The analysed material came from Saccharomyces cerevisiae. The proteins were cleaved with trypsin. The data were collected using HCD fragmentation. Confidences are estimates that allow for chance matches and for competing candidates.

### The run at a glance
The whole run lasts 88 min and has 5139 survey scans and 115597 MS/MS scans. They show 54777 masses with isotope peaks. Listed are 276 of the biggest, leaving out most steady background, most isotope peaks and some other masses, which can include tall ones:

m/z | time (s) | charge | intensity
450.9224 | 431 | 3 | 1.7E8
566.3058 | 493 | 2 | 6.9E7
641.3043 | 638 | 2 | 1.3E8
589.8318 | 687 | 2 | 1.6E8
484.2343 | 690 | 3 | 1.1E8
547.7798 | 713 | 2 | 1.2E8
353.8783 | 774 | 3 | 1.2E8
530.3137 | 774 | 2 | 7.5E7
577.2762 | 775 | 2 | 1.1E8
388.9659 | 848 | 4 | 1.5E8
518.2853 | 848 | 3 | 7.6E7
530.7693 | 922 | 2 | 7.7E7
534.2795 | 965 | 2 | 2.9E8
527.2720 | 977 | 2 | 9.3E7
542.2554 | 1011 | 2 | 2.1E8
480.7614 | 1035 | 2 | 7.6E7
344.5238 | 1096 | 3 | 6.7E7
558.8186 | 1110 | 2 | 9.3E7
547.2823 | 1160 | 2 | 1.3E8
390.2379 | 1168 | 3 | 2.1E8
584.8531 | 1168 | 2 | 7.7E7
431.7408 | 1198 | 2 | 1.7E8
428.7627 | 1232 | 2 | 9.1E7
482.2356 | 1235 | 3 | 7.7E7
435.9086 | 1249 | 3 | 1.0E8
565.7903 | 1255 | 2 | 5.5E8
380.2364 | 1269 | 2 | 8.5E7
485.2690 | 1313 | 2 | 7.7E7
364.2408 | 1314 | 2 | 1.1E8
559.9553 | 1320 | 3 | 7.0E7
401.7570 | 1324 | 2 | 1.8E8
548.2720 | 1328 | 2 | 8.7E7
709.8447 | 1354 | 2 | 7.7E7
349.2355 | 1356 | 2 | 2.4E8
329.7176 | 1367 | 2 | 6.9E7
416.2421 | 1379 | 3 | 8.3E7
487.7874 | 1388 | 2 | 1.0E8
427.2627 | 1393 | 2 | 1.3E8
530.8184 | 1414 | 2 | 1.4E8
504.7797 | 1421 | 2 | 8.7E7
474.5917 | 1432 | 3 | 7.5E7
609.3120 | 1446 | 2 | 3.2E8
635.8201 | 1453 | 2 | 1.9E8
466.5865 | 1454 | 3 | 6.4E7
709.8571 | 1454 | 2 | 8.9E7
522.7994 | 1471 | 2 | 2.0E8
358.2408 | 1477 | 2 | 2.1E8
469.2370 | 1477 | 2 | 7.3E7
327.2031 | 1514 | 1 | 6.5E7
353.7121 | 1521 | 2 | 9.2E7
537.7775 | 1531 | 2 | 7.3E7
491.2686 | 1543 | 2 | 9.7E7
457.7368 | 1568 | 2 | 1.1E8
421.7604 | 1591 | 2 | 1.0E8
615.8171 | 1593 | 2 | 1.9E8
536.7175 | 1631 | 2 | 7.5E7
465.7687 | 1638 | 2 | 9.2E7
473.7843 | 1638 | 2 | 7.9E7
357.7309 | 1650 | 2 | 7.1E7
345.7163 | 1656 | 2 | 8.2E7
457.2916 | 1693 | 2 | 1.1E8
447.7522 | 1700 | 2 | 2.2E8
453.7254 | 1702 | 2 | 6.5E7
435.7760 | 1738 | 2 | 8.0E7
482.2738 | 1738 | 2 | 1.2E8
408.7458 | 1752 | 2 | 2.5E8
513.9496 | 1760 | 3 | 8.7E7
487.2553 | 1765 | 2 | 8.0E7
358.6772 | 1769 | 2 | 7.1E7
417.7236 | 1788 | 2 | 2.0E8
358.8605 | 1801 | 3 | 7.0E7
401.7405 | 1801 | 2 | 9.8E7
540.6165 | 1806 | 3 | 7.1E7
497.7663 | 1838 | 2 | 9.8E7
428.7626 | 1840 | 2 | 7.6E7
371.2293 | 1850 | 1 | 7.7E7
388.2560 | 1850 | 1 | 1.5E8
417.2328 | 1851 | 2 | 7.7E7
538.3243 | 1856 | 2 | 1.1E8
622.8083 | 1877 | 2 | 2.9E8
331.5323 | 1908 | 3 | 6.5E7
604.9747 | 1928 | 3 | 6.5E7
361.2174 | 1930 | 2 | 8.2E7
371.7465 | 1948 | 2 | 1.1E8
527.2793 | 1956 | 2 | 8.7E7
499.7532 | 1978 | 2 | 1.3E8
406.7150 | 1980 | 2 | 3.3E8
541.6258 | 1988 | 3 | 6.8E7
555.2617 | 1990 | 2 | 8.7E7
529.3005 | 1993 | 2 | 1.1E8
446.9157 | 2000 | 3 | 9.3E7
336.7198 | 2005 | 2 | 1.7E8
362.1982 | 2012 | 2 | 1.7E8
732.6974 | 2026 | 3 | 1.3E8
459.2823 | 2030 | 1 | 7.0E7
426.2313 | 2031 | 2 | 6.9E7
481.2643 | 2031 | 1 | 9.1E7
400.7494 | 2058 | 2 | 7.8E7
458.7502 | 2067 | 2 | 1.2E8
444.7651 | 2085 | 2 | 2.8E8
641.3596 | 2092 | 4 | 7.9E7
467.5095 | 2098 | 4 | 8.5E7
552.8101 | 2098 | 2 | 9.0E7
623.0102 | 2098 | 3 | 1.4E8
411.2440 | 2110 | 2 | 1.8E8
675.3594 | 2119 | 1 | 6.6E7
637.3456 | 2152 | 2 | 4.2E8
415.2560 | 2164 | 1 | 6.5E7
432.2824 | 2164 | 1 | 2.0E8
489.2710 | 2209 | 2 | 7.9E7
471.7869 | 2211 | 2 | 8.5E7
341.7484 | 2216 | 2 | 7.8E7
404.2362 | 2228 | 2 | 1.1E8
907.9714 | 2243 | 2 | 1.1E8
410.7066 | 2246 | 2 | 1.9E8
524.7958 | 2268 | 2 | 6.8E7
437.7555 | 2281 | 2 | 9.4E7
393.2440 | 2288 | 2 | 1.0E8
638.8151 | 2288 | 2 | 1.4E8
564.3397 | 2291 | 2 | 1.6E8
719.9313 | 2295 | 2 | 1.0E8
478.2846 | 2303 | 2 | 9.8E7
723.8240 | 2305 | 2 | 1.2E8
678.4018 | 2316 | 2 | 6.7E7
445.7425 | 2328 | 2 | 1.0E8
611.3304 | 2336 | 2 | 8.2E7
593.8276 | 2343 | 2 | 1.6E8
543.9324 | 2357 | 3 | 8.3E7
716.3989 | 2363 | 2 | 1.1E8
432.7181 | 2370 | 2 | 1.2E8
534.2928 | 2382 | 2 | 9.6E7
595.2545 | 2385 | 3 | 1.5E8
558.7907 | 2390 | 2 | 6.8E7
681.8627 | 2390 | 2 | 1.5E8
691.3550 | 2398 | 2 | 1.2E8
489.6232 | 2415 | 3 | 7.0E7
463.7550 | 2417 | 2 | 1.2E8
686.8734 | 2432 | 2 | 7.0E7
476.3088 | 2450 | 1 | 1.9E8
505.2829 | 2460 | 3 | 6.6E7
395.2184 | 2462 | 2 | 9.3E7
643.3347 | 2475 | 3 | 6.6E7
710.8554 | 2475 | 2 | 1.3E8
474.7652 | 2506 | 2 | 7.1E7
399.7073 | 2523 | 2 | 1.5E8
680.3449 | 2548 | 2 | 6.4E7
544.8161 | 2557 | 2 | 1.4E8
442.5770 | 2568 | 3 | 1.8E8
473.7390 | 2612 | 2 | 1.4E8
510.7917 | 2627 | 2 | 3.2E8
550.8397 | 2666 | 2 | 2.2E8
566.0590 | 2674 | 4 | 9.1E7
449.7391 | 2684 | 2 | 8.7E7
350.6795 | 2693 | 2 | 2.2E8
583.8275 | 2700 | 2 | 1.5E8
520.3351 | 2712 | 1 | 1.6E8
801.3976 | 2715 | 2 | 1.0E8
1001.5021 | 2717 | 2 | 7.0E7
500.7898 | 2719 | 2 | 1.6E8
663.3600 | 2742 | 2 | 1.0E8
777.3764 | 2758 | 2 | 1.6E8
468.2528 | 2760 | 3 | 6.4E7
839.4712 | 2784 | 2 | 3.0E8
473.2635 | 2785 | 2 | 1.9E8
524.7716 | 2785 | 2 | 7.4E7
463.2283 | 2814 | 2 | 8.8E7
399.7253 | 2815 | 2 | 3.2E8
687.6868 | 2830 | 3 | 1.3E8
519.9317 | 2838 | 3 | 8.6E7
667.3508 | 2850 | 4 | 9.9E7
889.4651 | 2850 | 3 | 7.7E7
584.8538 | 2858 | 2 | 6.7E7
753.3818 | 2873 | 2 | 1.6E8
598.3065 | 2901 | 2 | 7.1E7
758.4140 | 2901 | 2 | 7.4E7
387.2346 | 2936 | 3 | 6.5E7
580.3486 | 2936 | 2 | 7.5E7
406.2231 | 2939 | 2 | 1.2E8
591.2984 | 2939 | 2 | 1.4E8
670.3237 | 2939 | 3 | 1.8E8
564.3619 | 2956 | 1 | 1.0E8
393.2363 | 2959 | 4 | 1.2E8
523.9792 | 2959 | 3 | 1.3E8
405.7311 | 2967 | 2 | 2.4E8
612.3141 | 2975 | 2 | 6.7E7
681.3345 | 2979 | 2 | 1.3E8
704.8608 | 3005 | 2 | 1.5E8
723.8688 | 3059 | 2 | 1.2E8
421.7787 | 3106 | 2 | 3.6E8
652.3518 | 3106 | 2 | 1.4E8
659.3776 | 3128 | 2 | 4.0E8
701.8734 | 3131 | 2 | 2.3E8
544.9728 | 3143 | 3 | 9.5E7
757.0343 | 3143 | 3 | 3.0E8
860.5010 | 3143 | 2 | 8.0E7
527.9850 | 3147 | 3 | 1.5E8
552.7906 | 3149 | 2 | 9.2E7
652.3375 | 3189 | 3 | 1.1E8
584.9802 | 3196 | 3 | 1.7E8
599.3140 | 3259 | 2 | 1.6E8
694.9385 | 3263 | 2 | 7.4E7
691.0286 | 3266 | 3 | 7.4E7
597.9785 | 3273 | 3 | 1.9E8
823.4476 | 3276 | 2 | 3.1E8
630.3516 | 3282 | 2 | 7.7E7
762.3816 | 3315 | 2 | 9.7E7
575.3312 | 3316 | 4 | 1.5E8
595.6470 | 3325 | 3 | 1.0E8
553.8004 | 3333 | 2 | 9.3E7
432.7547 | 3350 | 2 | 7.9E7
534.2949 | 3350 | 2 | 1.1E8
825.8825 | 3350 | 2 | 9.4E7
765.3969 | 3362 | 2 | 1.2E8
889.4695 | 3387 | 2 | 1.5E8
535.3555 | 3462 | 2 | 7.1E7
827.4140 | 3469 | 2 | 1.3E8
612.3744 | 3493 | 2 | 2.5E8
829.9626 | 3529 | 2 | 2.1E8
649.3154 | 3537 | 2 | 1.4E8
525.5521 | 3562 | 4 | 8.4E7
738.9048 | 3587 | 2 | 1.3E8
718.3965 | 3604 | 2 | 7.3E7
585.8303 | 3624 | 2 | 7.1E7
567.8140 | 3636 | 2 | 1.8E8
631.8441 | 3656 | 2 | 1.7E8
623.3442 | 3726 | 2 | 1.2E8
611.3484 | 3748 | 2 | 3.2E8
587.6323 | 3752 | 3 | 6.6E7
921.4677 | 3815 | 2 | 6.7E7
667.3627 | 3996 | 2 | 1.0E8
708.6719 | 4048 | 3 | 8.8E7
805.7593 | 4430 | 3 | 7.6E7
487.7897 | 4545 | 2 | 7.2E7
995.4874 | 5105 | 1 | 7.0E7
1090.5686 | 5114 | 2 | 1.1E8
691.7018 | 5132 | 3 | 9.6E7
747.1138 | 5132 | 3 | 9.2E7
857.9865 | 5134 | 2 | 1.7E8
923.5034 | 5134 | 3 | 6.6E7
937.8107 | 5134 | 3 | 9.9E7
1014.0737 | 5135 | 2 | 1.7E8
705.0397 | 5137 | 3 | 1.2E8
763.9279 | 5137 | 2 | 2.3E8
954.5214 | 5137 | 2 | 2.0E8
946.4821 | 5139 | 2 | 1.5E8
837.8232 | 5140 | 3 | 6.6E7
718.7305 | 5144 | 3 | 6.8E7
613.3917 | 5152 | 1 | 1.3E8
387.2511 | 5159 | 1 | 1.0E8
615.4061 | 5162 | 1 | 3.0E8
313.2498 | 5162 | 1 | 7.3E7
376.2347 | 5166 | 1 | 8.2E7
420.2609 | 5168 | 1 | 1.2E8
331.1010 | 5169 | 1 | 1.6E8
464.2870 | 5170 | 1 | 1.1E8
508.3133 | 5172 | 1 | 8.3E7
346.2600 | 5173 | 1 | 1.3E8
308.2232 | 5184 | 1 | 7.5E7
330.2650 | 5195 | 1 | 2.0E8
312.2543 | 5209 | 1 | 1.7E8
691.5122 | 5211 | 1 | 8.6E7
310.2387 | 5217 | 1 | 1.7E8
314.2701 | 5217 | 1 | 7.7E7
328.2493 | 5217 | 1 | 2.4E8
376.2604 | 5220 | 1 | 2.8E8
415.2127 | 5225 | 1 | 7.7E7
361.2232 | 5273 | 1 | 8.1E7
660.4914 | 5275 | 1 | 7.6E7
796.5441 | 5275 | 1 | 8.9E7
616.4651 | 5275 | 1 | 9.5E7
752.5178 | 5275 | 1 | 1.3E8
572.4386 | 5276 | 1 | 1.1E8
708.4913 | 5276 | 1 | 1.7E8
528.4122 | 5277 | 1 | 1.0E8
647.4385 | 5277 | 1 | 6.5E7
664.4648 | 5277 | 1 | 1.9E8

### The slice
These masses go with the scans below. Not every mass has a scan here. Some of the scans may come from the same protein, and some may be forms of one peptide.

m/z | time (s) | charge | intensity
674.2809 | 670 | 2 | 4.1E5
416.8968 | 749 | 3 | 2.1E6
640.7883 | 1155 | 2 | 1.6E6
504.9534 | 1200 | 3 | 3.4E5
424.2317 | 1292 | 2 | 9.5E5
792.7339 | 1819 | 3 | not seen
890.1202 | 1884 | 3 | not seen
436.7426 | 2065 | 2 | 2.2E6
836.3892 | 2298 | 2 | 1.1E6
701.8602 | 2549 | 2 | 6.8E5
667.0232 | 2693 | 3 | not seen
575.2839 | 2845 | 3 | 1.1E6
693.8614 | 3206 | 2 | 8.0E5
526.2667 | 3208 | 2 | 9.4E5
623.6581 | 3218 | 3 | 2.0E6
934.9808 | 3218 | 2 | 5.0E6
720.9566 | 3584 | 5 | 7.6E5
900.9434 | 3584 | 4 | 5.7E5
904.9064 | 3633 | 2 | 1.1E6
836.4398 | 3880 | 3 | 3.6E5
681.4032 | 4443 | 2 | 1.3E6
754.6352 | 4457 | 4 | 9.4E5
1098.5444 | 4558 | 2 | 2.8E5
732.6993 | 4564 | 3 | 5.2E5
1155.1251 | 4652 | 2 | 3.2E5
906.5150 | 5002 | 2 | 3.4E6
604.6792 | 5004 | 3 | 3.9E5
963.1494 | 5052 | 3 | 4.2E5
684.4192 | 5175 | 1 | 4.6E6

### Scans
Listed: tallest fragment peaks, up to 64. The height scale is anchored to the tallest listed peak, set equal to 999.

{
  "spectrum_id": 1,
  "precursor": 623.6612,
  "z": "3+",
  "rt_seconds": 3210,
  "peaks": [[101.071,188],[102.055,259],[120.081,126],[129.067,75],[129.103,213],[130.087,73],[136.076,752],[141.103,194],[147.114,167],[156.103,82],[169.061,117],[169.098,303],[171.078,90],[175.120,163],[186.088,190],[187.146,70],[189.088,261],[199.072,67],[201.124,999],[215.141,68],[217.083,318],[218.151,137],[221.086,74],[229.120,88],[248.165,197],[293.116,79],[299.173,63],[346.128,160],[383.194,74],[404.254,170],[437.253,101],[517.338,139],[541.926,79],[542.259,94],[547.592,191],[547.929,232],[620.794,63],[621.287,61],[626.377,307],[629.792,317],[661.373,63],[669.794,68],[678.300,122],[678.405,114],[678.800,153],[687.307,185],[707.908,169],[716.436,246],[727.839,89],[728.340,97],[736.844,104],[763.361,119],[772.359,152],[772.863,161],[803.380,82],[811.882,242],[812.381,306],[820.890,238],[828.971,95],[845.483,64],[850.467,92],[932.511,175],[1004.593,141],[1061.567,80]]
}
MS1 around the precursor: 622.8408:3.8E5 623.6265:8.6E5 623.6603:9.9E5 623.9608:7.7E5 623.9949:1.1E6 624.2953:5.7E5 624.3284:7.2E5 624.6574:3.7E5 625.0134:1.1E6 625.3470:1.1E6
Best match: GQQFALYESEAQLSVAK (90%)
Source protein: Small ribosomal subunit protein uS17m (MRPS17, Q03246)
Annotation:
  101.071 Q immonium
  102.055 E immonium
  120.081 F immonium
  129.103 y1-H2O
  130.087 y1-NH3
  136.076 Y immonium
  147.114 y1
  169.061 b2-NH3
  186.088 b2
  201.124 y2-NH3
  218.151 y2
  346.128 ESE internal
  404.254 y4
  517.338 y5
  716.436 y7
  845.483 y8
  932.511 y9

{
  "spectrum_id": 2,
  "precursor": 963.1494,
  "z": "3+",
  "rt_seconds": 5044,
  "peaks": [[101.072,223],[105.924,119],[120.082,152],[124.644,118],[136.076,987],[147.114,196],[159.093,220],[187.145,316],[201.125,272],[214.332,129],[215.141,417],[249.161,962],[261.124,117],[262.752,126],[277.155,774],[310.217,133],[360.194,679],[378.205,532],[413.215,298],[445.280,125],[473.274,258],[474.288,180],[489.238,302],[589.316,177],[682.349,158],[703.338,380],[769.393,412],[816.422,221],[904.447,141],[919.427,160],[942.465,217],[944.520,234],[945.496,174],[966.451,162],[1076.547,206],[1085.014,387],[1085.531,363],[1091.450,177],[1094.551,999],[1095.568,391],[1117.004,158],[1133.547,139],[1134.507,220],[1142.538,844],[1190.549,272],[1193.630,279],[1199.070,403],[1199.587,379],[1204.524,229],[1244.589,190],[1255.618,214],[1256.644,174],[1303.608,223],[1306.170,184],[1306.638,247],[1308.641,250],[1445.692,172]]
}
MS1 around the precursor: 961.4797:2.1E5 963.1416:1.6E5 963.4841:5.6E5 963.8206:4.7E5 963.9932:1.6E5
Best match: YLTLLN(deam)GEVGSFFHDVPLDLNEHEK (99%)
Source protein: Inorganic pyrophosphatase, mitochondrial (PPA2, P28239)
Annotation:
  120.082 F immonium
  136.076 Y immonium
  147.114 y1
  187.145 LT-CO internal
  215.141 LT internal
  249.161 a2
  277.155 b2
  360.194 b3-H2O
  378.205 b3
  413.215 y3
  473.274 b4-H2O
  769.393 y6
  942.465 y16 2+
  1076.547 y9-H2O
  1085.014 y19 2+
  1094.551 y9
  1133.547 y20-H2O 2+
  1142.538 y20 2+
  1190.549 y21-NH3 2+
  1193.630 y10
  1199.070 y21 2+
  1255.618 y22 2+
  1306.638 b23 2+
  1308.641 y11
  1445.692 y12

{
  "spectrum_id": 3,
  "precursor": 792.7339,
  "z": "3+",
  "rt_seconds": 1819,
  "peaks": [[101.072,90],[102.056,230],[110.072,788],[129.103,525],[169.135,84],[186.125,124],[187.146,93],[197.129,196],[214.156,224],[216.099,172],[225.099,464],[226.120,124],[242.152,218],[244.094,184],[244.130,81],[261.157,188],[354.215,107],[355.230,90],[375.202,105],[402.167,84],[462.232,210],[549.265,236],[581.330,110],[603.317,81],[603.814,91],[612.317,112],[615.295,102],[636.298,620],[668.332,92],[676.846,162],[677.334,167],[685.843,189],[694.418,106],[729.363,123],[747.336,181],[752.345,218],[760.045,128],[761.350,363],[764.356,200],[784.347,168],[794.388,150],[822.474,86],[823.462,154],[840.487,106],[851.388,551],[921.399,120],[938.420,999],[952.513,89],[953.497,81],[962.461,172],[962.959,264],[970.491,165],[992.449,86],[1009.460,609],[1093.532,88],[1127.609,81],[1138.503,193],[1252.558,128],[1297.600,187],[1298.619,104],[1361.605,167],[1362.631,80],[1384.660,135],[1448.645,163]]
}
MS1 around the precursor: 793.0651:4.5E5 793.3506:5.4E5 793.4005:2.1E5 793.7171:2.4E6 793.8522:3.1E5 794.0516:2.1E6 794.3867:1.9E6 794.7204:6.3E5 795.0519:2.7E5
Best match: VPAGKPLNSFAFHEQYQNSNK (60%)
Source protein: Inorganic pyrophosphatase, mitochondrial (PPA2, P28239), if the peptide is right
Annotation:
  101.072 Q immonium
  102.056 E immonium
  110.072 H immonium
  129.103 y1-H2O
  169.135 a2
  197.129 b2
  244.130 y2-NH3
  261.157 y2
  462.232 y4
  962.461 y16 2+
  962.959 y16 2+ 13C
  992.449 y8-H2O
Likely also present: QLIKDIEEGTNEASSQSSSNNK/3 at m/z 793.72, with b2 242.152, y5 549.265, y6 636.298, y7 764.356, b7 840.487, y8 851.388, y9 938.420, y10 1009.460, y11 1138.503

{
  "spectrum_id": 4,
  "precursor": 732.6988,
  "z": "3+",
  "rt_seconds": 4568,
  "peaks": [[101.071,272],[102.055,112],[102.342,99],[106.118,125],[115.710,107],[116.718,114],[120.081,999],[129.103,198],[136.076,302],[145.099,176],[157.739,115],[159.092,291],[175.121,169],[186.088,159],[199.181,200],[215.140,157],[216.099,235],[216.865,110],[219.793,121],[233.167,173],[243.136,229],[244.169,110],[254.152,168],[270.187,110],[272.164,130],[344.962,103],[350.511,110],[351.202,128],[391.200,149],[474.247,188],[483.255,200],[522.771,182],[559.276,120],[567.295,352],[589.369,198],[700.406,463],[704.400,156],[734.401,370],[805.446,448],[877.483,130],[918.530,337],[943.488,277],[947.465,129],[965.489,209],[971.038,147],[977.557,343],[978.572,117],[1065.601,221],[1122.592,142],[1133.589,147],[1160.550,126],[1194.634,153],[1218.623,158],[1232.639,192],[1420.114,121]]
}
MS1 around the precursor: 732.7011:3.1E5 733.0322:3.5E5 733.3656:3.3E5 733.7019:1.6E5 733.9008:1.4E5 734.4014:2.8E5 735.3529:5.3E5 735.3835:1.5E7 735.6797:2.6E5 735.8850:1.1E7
Best match: ANFQFQEIFQNEPIVSER (90%)
Source protein: Methionine--tRNA ligase, mitochondrial (MSM1, P22438)
Annotation:
  101.071 Q immonium
  102.055 E immonium
  120.081 F immonium
  175.121 y1
  186.088 b2
  391.200 y3
  700.406 y6
  943.488 y8
  1218.623 y10

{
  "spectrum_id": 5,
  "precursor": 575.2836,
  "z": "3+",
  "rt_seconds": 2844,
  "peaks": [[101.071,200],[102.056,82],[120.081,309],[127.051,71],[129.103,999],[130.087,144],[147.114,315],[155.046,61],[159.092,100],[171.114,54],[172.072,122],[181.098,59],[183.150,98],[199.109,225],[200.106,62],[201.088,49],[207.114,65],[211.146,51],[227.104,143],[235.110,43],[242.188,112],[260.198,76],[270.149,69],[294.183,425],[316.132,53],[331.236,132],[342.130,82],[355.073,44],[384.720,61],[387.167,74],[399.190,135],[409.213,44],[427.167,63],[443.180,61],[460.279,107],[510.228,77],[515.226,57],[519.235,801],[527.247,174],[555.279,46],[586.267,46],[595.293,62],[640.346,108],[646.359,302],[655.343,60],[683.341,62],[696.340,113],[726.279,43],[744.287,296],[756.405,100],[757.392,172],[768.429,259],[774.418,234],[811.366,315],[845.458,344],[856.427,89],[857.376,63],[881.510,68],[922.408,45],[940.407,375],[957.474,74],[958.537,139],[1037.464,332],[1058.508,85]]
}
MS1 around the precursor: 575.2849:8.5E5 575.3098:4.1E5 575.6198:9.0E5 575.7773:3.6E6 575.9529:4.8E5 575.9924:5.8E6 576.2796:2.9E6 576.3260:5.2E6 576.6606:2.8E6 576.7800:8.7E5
Best match: GNLSFFTTGTDEHGLK (90%)
Source protein: Methionine--tRNA ligase, mitochondrial (MSM1, P22438)
Annotation:
  102.056 E immonium
  120.081 F immonium
  129.103 y1-H2O
  130.087 y1-NH3
  147.114 y1
  155.046 b2-NH3
  172.072 b2
  242.188 y2-H2O
  260.198 y2
  856.427 y8
  957.474 y9
  1058.508 y10
Likely also present: IPEDTWDFK/2 at m/z 575.78, with b2 211.146, y2 294.183, y3 409.213, y4 595.293, y5 696.340, y6 811.366, b7 857.376, y7 940.407, y8 1037.464

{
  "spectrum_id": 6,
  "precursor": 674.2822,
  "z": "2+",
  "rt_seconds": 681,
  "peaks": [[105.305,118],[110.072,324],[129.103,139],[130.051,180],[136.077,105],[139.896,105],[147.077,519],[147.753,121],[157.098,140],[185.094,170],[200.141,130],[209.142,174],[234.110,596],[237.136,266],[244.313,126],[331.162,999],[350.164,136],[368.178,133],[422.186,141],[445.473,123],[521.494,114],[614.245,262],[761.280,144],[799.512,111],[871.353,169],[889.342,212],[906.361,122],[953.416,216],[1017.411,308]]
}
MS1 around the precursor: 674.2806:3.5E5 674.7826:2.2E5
Best match: HVMMDM(ox)QQPSQ (95%)
Source protein: Small ribosomal subunit protein uS17m (MRPS17, Q03246)
Annotation:
  110.072 H immonium
  130.051 y1-NH3
  147.077 y1
  157.098 PS-CO internal
  185.094 PS internal
  209.142 a2
  234.110 y2
  237.136 b2
  331.162 y3
  350.164 b3-H2O
  368.178 b3
  614.245 b5
  761.280 b6
  889.342 b7
  1017.411 b8

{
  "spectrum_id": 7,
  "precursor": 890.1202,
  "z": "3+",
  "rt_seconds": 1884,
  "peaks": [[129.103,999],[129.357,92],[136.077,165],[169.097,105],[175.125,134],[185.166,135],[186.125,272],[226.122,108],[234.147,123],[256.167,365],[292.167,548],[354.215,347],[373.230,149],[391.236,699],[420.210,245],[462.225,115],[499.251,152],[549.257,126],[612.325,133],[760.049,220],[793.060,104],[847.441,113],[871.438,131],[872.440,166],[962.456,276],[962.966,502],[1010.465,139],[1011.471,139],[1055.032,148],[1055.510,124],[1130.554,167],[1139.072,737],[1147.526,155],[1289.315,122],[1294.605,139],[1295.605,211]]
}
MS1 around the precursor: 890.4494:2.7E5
Best match: YKVPAGKPLNSFAFHEQYQNSNK via the M+1 peak (90%)
Source protein: Inorganic pyrophosphatase, mitochondrial (PPA2, P28239)
Annotation:
  129.103 y1-H2O
  136.077 Y immonium
  226.122 PAG internal
  292.167 b2
  354.215 PAGK internal
  373.230 b3-H2O
  391.236 b3
  462.225 y4
  962.456 y16 2+
  962.966 y16 2+ 13C
  1010.465 y8
  1011.471 y8 13C
  1055.032 y18 2+
  1130.554 y20-NH3 2+
  1139.072 y20 2+
  1147.526 y9
  1294.605 y10
  1295.605 y10 13C

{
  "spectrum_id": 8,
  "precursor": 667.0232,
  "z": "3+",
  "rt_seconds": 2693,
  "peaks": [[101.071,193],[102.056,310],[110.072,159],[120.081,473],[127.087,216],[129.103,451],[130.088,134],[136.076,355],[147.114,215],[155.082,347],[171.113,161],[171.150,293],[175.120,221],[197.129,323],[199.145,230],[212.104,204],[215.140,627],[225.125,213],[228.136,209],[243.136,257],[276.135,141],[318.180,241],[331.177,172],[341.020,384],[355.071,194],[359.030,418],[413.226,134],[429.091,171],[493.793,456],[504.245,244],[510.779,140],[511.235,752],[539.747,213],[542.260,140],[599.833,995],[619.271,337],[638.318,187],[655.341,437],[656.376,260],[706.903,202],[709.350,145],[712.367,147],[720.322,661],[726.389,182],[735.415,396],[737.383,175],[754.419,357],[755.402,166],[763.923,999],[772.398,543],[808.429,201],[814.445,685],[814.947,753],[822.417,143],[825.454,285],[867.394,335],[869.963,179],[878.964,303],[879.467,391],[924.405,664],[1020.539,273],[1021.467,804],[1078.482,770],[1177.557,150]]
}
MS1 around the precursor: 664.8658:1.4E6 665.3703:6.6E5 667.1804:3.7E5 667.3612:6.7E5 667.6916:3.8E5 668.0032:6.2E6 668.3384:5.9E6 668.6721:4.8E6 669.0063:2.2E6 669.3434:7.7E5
Best match: ELETGGTLPDLSISRPSAR (99%)
Source protein: Methionine--tRNA ligase, mitochondrial (MSM1, P22438)
Annotation:
  102.056 a1
  175.120 y1
  215.140 a2
  225.125 b2-H2O
  243.136 b2
  493.793 y9 2+
  599.833 y11 2+
  656.376 y12 2+
  706.903 y13 2+
  735.415 y14 2+
  755.402 y15-NH3 2+
  763.923 y15 2+
  814.445 y16 2+
  814.947 y16 2+ 13C
  869.963 y17-H2O 2+
  878.964 y17 2+
  879.467 y17 2+ 13C

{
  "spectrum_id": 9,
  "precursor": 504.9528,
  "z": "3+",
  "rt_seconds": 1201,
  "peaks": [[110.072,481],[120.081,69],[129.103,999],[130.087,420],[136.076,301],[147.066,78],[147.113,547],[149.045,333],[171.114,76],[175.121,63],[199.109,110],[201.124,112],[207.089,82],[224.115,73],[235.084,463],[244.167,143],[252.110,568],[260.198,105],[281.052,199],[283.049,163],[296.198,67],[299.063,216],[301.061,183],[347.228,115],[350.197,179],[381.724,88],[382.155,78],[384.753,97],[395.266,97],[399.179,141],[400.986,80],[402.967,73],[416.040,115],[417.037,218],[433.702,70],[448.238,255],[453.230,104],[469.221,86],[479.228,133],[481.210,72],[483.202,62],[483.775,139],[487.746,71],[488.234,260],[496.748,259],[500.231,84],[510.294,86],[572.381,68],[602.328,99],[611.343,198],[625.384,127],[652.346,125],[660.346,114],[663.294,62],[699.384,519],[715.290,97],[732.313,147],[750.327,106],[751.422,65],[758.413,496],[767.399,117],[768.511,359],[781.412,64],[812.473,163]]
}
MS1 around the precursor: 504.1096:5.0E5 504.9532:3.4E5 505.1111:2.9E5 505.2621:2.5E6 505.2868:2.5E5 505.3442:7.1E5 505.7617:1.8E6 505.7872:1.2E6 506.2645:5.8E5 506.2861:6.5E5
Best match: RLQVQHVINYSR (30%)
Source protein: MICOS complex subunit MIC27 (MIC27, P50945), if the peptide is right
Annotation:
  110.072 H immonium
  136.076 Y immonium
  175.121 y1
  381.724 b6 2+
  625.384 b5
  652.346 y5
  751.422 y6

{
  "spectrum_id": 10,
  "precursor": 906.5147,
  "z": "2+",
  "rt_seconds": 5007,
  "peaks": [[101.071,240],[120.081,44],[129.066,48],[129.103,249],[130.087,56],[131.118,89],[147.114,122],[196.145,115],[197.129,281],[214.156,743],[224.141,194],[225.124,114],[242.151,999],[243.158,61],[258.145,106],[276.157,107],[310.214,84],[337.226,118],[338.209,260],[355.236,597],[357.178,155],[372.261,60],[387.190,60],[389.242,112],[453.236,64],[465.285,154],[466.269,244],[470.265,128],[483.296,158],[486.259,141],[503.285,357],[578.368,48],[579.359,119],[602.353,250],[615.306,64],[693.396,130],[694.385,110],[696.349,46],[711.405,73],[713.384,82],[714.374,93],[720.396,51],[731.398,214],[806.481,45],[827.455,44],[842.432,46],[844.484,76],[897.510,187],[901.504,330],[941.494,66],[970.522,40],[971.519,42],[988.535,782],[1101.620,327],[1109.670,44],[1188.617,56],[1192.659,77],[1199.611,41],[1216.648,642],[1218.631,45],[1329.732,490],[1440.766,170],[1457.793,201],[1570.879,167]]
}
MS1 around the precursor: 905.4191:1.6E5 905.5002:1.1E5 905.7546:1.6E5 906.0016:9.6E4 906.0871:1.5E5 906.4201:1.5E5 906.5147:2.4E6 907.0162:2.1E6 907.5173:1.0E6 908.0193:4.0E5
Best match: QLLQLDISGLEVNLEK (99%)
Source protein: Small ribosomal subunit protein uS17m (MRPS17, Q03246)
Annotation:
  101.071 a1
  129.103 y1-H2O
  130.087 y1-NH3
  147.114 y1
  214.156 a2
  224.141 b2-H2O
  225.124 b2-NH3
  242.151 b2
  258.145 y2-H2O
  276.157 y2
  337.226 b3-H2O
  338.209 b3-NH3
  355.236 b3
  357.178 QLD internal
  387.190 SGLE internal
  389.242 y3
  465.285 b4-H2O
  466.269 b4-NH3
  470.265 LQLD internal
  483.296 b4
  486.259 y4-NH3
  503.285 y4
  578.368 b5-H2O
  602.353 y5
  693.396 b6-H2O
  694.385 b6-NH3
  711.405 b6
  713.384 y6-H2O
  714.374 y6-NH3
  720.396 y13-H2O 2+
  731.398 y6
  806.481 b7-H2O
  827.455 y7-NH3
  844.484 y7
  897.510 precursor-H2O 2+
  901.504 y8
  970.522 y9-H2O
  971.519 y9-H2O 13C
  988.535 y9
  1101.620 y10
  1192.659 b11-H2O
  1199.611 y11-NH3
  1216.648 y11
  1329.732 y12
  1440.766 y13-NH3
  1457.793 y13
  1570.879 y14

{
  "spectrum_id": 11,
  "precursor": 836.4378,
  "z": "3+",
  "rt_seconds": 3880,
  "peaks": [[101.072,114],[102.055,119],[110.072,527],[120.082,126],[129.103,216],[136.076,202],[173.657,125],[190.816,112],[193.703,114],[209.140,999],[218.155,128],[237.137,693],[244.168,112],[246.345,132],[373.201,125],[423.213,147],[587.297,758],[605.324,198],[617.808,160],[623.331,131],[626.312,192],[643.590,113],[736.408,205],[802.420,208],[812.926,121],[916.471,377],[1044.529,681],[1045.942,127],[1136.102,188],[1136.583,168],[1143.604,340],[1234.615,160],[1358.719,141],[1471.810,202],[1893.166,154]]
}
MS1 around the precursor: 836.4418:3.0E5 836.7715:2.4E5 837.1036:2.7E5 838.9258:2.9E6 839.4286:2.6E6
Best match: HVWSIINDANTLVQNSKPWER (99%)
Source protein: Methionine--tRNA ligase, mitochondrial (MSM1, P22438)
Annotation:
  101.072 Q immonium
  102.055 E immonium
  110.072 H immonium
  209.140 a2
  237.137 b2
  423.213 b3
  587.297 y4
  605.324 b5-H2O
  617.808 b11-NH3 2+
  623.331 b5
  626.312 b11 2+
  736.408 b6
  802.420 y6
  916.471 y7
  1044.529 y8
  1136.102 y19 2+
  1143.604 y9
  1234.615 b11-NH3

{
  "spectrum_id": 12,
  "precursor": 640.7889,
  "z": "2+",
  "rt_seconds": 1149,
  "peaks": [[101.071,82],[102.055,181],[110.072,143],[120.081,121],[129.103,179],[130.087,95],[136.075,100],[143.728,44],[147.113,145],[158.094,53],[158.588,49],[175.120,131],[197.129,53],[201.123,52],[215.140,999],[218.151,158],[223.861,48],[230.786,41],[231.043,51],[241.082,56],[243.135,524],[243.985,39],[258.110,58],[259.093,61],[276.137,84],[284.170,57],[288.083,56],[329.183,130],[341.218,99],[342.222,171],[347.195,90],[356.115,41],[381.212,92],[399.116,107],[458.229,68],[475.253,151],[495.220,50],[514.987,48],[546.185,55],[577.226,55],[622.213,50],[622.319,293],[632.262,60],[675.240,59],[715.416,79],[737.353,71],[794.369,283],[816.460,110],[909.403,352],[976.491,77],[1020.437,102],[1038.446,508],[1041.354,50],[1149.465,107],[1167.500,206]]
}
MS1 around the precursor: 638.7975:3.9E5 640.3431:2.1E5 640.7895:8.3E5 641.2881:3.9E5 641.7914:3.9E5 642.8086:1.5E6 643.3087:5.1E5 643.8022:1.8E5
Best match: LEEDGDFQEAK (99%)
Source protein: Methionine--tRNA ligase, mitochondrial (MSM1, P22438)
Annotation:
  101.071 Q immonium
  102.055 E immonium
  120.081 F immonium
  129.103 y1-H2O
  130.087 y1-NH3
  147.113 y1
  201.123 y2-NH3
  215.140 a2
  218.151 y2
  241.082 EE-H2O internal
  243.135 b2
  258.110 QE internal
  259.093 EE internal
  276.137 FQ internal
  288.083 DGD internal
  329.183 y3-H2O
  347.195 y3
  458.229 y4-NH3
  475.253 y4
  622.319 y5
  737.353 y6
  794.369 y7
  909.403 y8
  1020.437 y9-H2O
  1038.446 y9
  1149.465 y10-H2O
  1167.500 y10

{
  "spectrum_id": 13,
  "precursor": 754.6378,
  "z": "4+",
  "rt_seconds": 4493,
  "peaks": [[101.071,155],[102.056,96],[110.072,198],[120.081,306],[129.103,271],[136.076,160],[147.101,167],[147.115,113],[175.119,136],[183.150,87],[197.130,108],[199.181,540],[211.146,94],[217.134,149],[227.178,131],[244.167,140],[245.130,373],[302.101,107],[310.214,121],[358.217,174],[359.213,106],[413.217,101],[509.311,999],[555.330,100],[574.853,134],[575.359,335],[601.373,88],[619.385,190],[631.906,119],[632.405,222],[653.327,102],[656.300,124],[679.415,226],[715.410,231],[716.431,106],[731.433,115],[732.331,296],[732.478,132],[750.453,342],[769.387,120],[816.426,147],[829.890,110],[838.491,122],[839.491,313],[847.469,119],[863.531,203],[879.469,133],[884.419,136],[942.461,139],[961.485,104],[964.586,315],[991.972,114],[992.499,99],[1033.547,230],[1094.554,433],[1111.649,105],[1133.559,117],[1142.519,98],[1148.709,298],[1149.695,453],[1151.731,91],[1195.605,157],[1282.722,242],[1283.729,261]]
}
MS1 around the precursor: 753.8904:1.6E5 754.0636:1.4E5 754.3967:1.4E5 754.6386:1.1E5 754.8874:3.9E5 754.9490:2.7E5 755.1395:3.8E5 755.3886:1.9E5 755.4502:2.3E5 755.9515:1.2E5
Compared with scan 2, this peptide measures about 128.10 Da heavier. Shared peaks include scan 2's y1, y3, y6, y9, y16 2+ and y20 2+.
Best match: KYLTLLN(deam)GEVGSFFHDVPLDLNEHEK (85%)
Source protein: Inorganic pyrophosphatase, mitochondrial (PPA2, P28239)
Annotation:
  102.056 E immonium
  110.072 H immonium
  120.081 F immonium
  129.103 y1-H2O
  136.076 Y immonium
  147.115 y1
  302.101 N(deam)GE internal
  310.214 VPL internal
  358.217 b6-NH3 2+
  413.217 y3
  601.373 b5-H2O
  619.385 b5
  656.300 y5
  732.478 b6
  769.387 y6
  884.419 y7
  942.461 y16 2+
  961.485 b17 2+
  991.972 y17 2+
  1033.547 b9
  1094.554 y9
  1142.519 y20 2+

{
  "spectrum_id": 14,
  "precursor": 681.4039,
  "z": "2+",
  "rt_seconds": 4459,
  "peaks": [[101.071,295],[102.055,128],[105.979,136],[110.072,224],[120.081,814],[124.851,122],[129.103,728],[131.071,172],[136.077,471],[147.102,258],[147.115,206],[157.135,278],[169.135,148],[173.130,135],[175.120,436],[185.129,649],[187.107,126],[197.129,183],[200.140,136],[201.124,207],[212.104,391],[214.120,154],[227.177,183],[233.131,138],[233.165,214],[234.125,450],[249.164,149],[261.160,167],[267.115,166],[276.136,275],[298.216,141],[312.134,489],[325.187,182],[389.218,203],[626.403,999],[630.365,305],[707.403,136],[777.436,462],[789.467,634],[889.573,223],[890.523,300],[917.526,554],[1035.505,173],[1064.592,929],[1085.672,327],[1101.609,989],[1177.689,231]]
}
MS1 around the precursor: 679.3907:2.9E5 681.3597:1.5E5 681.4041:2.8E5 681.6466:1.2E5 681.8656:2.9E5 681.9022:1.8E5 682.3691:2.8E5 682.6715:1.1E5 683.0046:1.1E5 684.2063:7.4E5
Best match: IAIFQYPQLLR (99%)
Source protein: Methionine--tRNA ligase, mitochondrial (MSM1, P22438)
Annotation:
  101.071 Q immonium
  120.081 F immonium
  136.077 Y immonium
  157.135 a2
  175.120 y1
  185.129 b2
  298.216 b3
  389.218 IFQ internal
  626.403 y5
  789.467 y6
  917.526 y7
  1064.592 y8
  1177.689 y9

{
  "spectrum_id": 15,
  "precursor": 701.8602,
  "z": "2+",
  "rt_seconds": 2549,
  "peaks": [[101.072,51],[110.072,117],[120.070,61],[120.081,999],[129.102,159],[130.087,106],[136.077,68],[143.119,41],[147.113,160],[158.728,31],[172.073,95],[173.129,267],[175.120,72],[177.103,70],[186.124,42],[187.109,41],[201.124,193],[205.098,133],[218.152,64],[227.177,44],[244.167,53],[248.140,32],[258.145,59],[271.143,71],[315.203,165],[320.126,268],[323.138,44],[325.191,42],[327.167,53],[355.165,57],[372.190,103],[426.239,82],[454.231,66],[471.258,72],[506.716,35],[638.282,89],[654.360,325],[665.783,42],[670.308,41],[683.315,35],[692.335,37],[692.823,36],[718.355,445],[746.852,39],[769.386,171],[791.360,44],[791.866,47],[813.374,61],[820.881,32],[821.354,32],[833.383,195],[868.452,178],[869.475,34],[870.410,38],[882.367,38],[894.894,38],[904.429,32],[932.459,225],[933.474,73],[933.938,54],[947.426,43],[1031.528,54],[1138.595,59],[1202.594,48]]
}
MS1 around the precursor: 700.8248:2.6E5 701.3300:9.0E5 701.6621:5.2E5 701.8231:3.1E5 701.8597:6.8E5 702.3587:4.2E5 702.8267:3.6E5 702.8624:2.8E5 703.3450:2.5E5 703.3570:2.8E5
Best match: SLGNVVDPIDM(ox)AR (99%)
Source protein: Methionine--tRNA ligase, mitochondrial (MSM1, P22438)
Annotation:
  173.129 a2
  175.120 y1
  201.124 b2
  258.145 b3
  271.143 GNV internal
  355.165 b4-NH3
  372.190 b4
  454.231 b5-NH3
  471.258 b5
  654.360 y6-CH4SO
  718.355 y6
  769.386 y7-CH4SO
  833.383 y7
  868.452 y8-CH4SO
  932.459 y8
  1031.528 y9
  1138.595 y11-CH4SO
  1202.594 y11

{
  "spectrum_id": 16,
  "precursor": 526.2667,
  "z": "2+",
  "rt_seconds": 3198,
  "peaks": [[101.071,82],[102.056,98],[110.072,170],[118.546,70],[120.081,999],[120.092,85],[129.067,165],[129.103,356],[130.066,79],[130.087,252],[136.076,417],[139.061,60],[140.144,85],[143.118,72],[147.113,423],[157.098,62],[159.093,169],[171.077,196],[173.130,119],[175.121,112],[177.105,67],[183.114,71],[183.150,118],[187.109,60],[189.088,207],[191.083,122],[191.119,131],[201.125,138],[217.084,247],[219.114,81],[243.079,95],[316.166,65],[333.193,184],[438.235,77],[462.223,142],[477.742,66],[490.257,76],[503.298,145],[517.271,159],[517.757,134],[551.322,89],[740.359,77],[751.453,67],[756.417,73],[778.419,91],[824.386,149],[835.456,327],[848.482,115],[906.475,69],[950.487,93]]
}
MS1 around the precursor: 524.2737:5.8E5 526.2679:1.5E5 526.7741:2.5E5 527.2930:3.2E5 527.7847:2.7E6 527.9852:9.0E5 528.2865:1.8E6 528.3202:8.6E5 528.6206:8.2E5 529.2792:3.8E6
Best match: TDGFQGLWK (99%)
Source protein: Mitochondrial FAD carrier protein FLX1 (FLX1, P40464)
Annotation:
  101.071 Q immonium
  120.081 F immonium
  129.103 y1-H2O
  130.087 y1-NH3
  147.113 y1
  159.093 W immonium
  189.088 a2
  217.084 b2
  316.166 y2-NH3
  333.193 y2
  503.298 y4
  517.757 precursor-NH3 2+
  778.419 y6
  835.456 y7
  950.487 y8

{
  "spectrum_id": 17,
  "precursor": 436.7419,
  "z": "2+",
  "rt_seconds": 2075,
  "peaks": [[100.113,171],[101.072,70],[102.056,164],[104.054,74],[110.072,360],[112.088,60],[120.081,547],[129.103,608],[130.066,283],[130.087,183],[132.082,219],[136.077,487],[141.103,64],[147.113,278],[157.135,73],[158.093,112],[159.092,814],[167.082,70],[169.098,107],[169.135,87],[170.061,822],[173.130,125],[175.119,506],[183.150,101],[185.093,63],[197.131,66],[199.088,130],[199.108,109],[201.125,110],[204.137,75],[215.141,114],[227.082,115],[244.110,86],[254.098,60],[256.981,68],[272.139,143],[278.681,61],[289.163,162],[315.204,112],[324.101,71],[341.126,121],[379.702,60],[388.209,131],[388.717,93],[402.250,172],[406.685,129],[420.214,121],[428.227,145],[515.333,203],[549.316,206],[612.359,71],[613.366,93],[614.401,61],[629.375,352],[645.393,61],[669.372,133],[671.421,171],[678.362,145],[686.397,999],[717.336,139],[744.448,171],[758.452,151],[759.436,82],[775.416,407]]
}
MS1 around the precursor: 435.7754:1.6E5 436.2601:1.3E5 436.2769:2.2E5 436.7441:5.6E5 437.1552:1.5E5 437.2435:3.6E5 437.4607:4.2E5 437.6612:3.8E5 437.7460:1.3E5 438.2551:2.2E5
Best match: WGNLINR (99%)
Source protein: Methionine--tRNA ligase, mitochondrial (MSM1, P22438)
Annotation:
  112.088 R-NH3 immonium
  158.093 y1-NH3
  159.092 W immonium
  175.119 y1
  244.110 b2
  272.139 y2-NH3
  289.163 y2
  341.126 b3-NH3
  402.250 y3
  428.227 precursor-NH3 2+
  515.333 y4
  629.375 y5
  669.372 y6-NH3
  686.397 y6

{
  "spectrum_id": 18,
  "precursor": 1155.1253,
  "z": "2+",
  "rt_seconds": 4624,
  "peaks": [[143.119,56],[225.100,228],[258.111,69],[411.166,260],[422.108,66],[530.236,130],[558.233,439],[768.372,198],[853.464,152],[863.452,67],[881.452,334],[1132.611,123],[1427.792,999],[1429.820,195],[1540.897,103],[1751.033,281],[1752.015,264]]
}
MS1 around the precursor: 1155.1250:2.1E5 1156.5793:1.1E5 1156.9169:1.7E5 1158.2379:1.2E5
Best match: SHGEFPLIPVVLQNSSELSVR via the M+1 peak (90%)
Source protein: MICOS complex subunit MIC27 (MIC27, P50945)
Annotation:
  225.100 b2
  411.166 b4
  530.236 a5
  558.233 b5
  768.372 b7
  853.464 b16 2+
  863.452 b8-H2O
  881.452 b8
  1132.611 y10
  1427.792 y13
  1540.897 y14
  1751.033 y16

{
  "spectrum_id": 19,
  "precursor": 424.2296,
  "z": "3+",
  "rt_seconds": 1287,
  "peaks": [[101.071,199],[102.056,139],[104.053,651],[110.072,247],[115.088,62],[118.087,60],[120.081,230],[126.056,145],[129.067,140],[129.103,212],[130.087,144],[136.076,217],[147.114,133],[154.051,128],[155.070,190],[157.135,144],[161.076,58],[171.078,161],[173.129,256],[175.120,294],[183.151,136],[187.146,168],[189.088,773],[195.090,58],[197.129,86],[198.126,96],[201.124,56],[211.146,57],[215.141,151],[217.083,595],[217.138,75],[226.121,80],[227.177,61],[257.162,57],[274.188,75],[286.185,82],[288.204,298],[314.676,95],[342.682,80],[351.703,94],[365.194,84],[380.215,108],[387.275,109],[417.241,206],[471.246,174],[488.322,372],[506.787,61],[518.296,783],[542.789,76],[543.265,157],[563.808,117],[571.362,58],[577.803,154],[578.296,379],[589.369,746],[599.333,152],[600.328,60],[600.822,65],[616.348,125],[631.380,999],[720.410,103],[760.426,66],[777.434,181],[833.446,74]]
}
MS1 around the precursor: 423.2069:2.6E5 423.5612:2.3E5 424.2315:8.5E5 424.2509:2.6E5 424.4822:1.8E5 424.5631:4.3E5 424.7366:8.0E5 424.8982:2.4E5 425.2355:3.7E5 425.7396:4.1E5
Best match: unknown

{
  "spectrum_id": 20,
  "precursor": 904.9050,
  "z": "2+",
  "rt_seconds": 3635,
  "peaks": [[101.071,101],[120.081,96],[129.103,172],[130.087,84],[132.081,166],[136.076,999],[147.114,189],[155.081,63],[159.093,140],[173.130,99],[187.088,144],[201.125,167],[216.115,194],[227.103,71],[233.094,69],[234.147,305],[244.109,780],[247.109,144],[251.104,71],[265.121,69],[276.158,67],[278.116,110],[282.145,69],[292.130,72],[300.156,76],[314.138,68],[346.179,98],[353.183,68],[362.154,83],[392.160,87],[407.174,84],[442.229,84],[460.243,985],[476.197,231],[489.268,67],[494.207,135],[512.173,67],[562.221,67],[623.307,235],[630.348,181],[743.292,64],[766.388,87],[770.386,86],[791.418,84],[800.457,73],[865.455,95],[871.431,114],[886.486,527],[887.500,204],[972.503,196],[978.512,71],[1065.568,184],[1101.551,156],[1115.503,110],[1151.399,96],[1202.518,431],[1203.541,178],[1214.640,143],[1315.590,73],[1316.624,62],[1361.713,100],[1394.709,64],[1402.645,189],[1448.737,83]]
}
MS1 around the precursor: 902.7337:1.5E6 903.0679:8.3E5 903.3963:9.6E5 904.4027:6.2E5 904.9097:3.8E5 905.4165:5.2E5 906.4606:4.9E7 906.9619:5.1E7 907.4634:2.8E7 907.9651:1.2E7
Best match: GWYSISDETFYPESK (99%)
Source protein: Methionine--tRNA ligase, mitochondrial (MSM1, P22438)
Annotation:
  120.081 F immonium
  129.103 y1-H2O
  130.087 y1-NH3
  136.076 Y immonium
  147.114 y1
  159.093 W immonium
  173.130 SI-CO internal
  201.125 SI internal
  216.115 a2
  227.103 PE internal
  233.094 YS-H2O internal
  234.147 y2
  244.109 b2
  251.104 YS internal
  314.138 PES internal
  407.174 b3
  442.229 y4-H2O
  460.243 y4
  476.197 b4-H2O
  494.207 b4
  623.307 y5
  871.431 y7
  1115.503 y9
  1202.518 y10
  1402.645 y12

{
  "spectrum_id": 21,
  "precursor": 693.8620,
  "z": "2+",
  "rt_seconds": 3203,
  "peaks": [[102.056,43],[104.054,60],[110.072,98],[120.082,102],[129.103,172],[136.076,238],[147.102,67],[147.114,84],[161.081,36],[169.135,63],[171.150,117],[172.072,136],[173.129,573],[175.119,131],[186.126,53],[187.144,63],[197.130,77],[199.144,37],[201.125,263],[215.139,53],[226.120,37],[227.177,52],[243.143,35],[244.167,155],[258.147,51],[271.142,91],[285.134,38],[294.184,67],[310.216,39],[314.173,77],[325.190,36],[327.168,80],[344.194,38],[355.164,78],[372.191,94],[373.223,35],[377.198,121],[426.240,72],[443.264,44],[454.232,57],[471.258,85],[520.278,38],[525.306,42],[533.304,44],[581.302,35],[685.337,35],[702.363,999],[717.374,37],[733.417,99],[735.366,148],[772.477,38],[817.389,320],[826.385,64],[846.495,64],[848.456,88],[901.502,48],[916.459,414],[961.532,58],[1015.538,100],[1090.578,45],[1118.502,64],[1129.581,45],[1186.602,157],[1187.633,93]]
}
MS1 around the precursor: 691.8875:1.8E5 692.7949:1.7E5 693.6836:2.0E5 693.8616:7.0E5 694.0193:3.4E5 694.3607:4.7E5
Against scan 15, the neutral mass is about 16.00 Da lighter. Recurring here: scan 15's b2, b3, b4, b5 and y1. Moved by the same mass: that scan's y6 to 702.363, y7 to 817.389, y8 to 916.459, y9 to 1015.538, y11 to 1186.602.
Best match: SLGNVVDPIDMAR (99%)
Source protein: Methionine--tRNA ligase, mitochondrial (MSM1, P22438)
Annotation:
  104.054 M immonium
  171.150 VV-CO internal
  172.072 GN internal
  173.129 a2
  175.119 y1
  199.144 VV internal
  201.125 b2
  258.147 b3
  271.142 GNV internal
  314.173 VVD internal
  344.194 a4
  355.164 b4-NH3
  372.191 b4
  377.198 y3
  443.264 a5
  454.232 b5-NH3
  471.258 b5
  685.337 precursor-NH3 2+
  702.363 y6
  817.389 y7
  916.459 y8
  1015.538 y9
  1129.581 y10
  1186.602 y11

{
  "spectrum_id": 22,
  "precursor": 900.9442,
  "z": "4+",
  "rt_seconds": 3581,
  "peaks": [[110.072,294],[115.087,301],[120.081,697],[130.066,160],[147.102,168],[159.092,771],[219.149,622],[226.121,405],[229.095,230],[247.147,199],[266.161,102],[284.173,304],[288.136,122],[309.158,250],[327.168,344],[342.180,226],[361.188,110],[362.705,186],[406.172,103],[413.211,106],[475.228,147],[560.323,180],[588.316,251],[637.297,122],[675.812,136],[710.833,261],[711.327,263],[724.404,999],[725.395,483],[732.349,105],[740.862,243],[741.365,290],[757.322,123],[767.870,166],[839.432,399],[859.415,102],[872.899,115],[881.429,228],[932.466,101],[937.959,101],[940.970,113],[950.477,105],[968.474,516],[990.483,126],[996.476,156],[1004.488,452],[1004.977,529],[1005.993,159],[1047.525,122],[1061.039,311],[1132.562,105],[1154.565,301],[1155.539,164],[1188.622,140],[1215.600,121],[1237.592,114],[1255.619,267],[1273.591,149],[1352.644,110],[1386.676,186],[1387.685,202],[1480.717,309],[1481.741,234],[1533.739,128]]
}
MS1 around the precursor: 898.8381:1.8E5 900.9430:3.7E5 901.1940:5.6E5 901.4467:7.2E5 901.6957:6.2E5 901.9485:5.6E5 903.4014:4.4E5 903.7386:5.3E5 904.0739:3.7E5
Best match: FVNNIFPYHGYIHNYGAIPQTWEDPTIEHK (99%)
Source protein: Inorganic pyrophosphatase, mitochondrial (PPA2, P28239)
Annotation:
  110.072 H immonium
  120.081 F immonium
  159.092 W immonium
  219.149 a2
  226.121 PQ internal
  229.095 NN internal
  247.147 b2
  266.161 y2-H2O
  284.173 y2
  288.136 TW internal
  309.158 PQT-H2O internal
  327.168 PQT internal
  342.180 NNI internal
  361.188 b3
  362.705 y6 2+
  406.172 NYGA internal
  413.211 y3
  475.228 b4
  560.323 a5
  588.316 b5
  724.404 y6
  732.349 y12-NH3 2+
  740.862 y12 2+
  741.365 y12 2+ 13C
  757.322 PQTWED internal
  839.432 y7
  950.477 y8-H2O
  968.474 y8
  1004.488 b17 2+
  1061.039 b18 2+
  1132.562 b9
  1154.565 y9
  1215.600 b21-NH3 2+
  1237.592 y10-H2O
  1255.619 y10
  1352.644 b11
  1480.717 y12

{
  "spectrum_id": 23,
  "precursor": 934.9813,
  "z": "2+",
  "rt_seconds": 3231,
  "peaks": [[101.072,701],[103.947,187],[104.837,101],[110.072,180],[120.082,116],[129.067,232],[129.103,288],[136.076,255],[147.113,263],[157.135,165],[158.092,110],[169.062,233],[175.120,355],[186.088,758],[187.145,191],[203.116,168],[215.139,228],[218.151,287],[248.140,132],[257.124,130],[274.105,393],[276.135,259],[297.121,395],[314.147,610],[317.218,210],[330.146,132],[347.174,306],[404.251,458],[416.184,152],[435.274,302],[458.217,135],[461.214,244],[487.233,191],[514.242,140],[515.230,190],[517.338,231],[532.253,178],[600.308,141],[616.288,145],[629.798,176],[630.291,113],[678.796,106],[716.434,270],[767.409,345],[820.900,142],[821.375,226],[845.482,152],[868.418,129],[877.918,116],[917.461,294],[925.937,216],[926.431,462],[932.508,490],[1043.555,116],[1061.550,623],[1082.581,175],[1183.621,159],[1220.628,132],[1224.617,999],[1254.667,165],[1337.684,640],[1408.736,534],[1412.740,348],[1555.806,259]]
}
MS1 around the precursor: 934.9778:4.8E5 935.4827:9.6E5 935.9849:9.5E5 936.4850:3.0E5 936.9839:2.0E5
The same neutral mass as scan 1, in a different charge state and at about the same time. The peaks in common include scan 1's b2, y1, y2, y4, y5, y7, y8 and y9.
Best match: GQQFALYESEAQLSVAK (99%)
Source protein: Small ribosomal subunit protein uS17m (MRPS17, Q03246)
Annotation:
  101.072 Q immonium
  120.082 F immonium
  129.103 y1-H2O
  136.076 Y immonium
  147.113 y1
  158.092 a2
  169.062 b2-NH3
  186.088 b2
  218.151 y2
  248.140 QF-CO internal
  257.124 QQ internal
  276.135 QF internal
  297.121 b3-NH3
  314.147 b3
  317.218 y3
  347.174 QFA internal
  404.251 y4
  461.214 b4
  514.242 b5-H2O
  515.230 b5-NH3
  517.338 y5
  532.253 b5
  716.434 y7
  845.482 y8
  932.508 y9
  1061.550 y10
  1224.617 y11
  1337.684 y12
  1408.736 y13
  1555.806 y14

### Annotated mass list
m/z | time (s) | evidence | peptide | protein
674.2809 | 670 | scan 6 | HVMMDM(ox)QQPSQ | MRPS17
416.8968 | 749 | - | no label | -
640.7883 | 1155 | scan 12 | LEEDGDFQEAK | MSM1
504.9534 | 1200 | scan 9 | RLQVQHVINYSR (only a guess) | MIC27, if the peptide is right
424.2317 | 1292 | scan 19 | no label | -
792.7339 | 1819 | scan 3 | VPAGKPLNSFAFHEQYQNSNK (uncertain) | PPA2, if the peptide is right
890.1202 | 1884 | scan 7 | YKVPAGKPLNSFAFHEQYQNSNK via the M+1 peak | PPA2
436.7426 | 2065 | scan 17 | WGNLINR | MSM1
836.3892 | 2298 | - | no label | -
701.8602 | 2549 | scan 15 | SLGNVVDPIDM(ox)AR | MSM1
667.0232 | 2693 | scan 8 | ELETGGTLPDLSISRPSAR | MSM1
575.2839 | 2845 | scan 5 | GNLSFFTTGTDEHGLK | MSM1
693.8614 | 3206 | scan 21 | SLGNVVDPIDMAR | MSM1
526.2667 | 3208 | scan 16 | TDGFQGLWK | FLX1
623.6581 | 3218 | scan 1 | GQQFALYESEAQLSVAK | MRPS17
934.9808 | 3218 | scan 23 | GQQFALYESEAQLSVAK | MRPS17
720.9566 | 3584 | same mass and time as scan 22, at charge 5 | FVNNIFPYHGYIHNYGAIPQTWEDPTIEHK | PPA2
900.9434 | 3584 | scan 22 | FVNNIFPYHGYIHNYGAIPQTWEDPTIEHK | PPA2
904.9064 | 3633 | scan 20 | GWYSISDETFYPESK | MSM1
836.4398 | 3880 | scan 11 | HVWSIINDANTLVQNSKPWER | MSM1
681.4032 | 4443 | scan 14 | IAIFQYPQLLR | MSM1
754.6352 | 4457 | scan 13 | KYLTLLN(deam)GEVGSFFHDVPLDLNEHEK | PPA2
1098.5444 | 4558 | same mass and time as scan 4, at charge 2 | ANFQFQEIFQNEPIVSER | MSM1
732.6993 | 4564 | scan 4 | ANFQFQEIFQNEPIVSER | MSM1
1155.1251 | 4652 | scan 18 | SHGEFPLIPVVLQNSSELSVR via the M+1 peak | MIC27
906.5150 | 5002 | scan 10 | QLLQLDISGLEVNLEK | MRPS17
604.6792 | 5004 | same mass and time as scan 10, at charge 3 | QLLQLDISGLEVNLEK | MRPS17
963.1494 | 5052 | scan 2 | YLTLLN(deam)GEVGSFFHDVPLDLNEHEK | PPA2
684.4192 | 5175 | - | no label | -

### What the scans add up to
- Scans 1, 6, 10 and 23: 3 peptides of Small ribosomal subunit protein uS17m (MRPS17, Q03246). These scans cover residues 82-98, 163-178 and 227-237 of its 237 residues.
- Scans 2, 7, 13 and 22: 4 peptides of Inorganic pyrophosphatase, mitochondrial (PPA2, P28239). These scans cover residues 49-74, 112-141 and 229-251 of its 310 residues. Scan 3 may belong here too.
- Scans 4, 5, 8, 11, 12, 14, 15, 17, 20 and 21: 9 peptides of Methionine--tRNA ligase, mitochondrial (MSM1, P22438). These scans cover residues 50-65, 135-149, 211-229, 345-357, 374-384, 396-402, 421-438 and 457-488 of its 575 residues.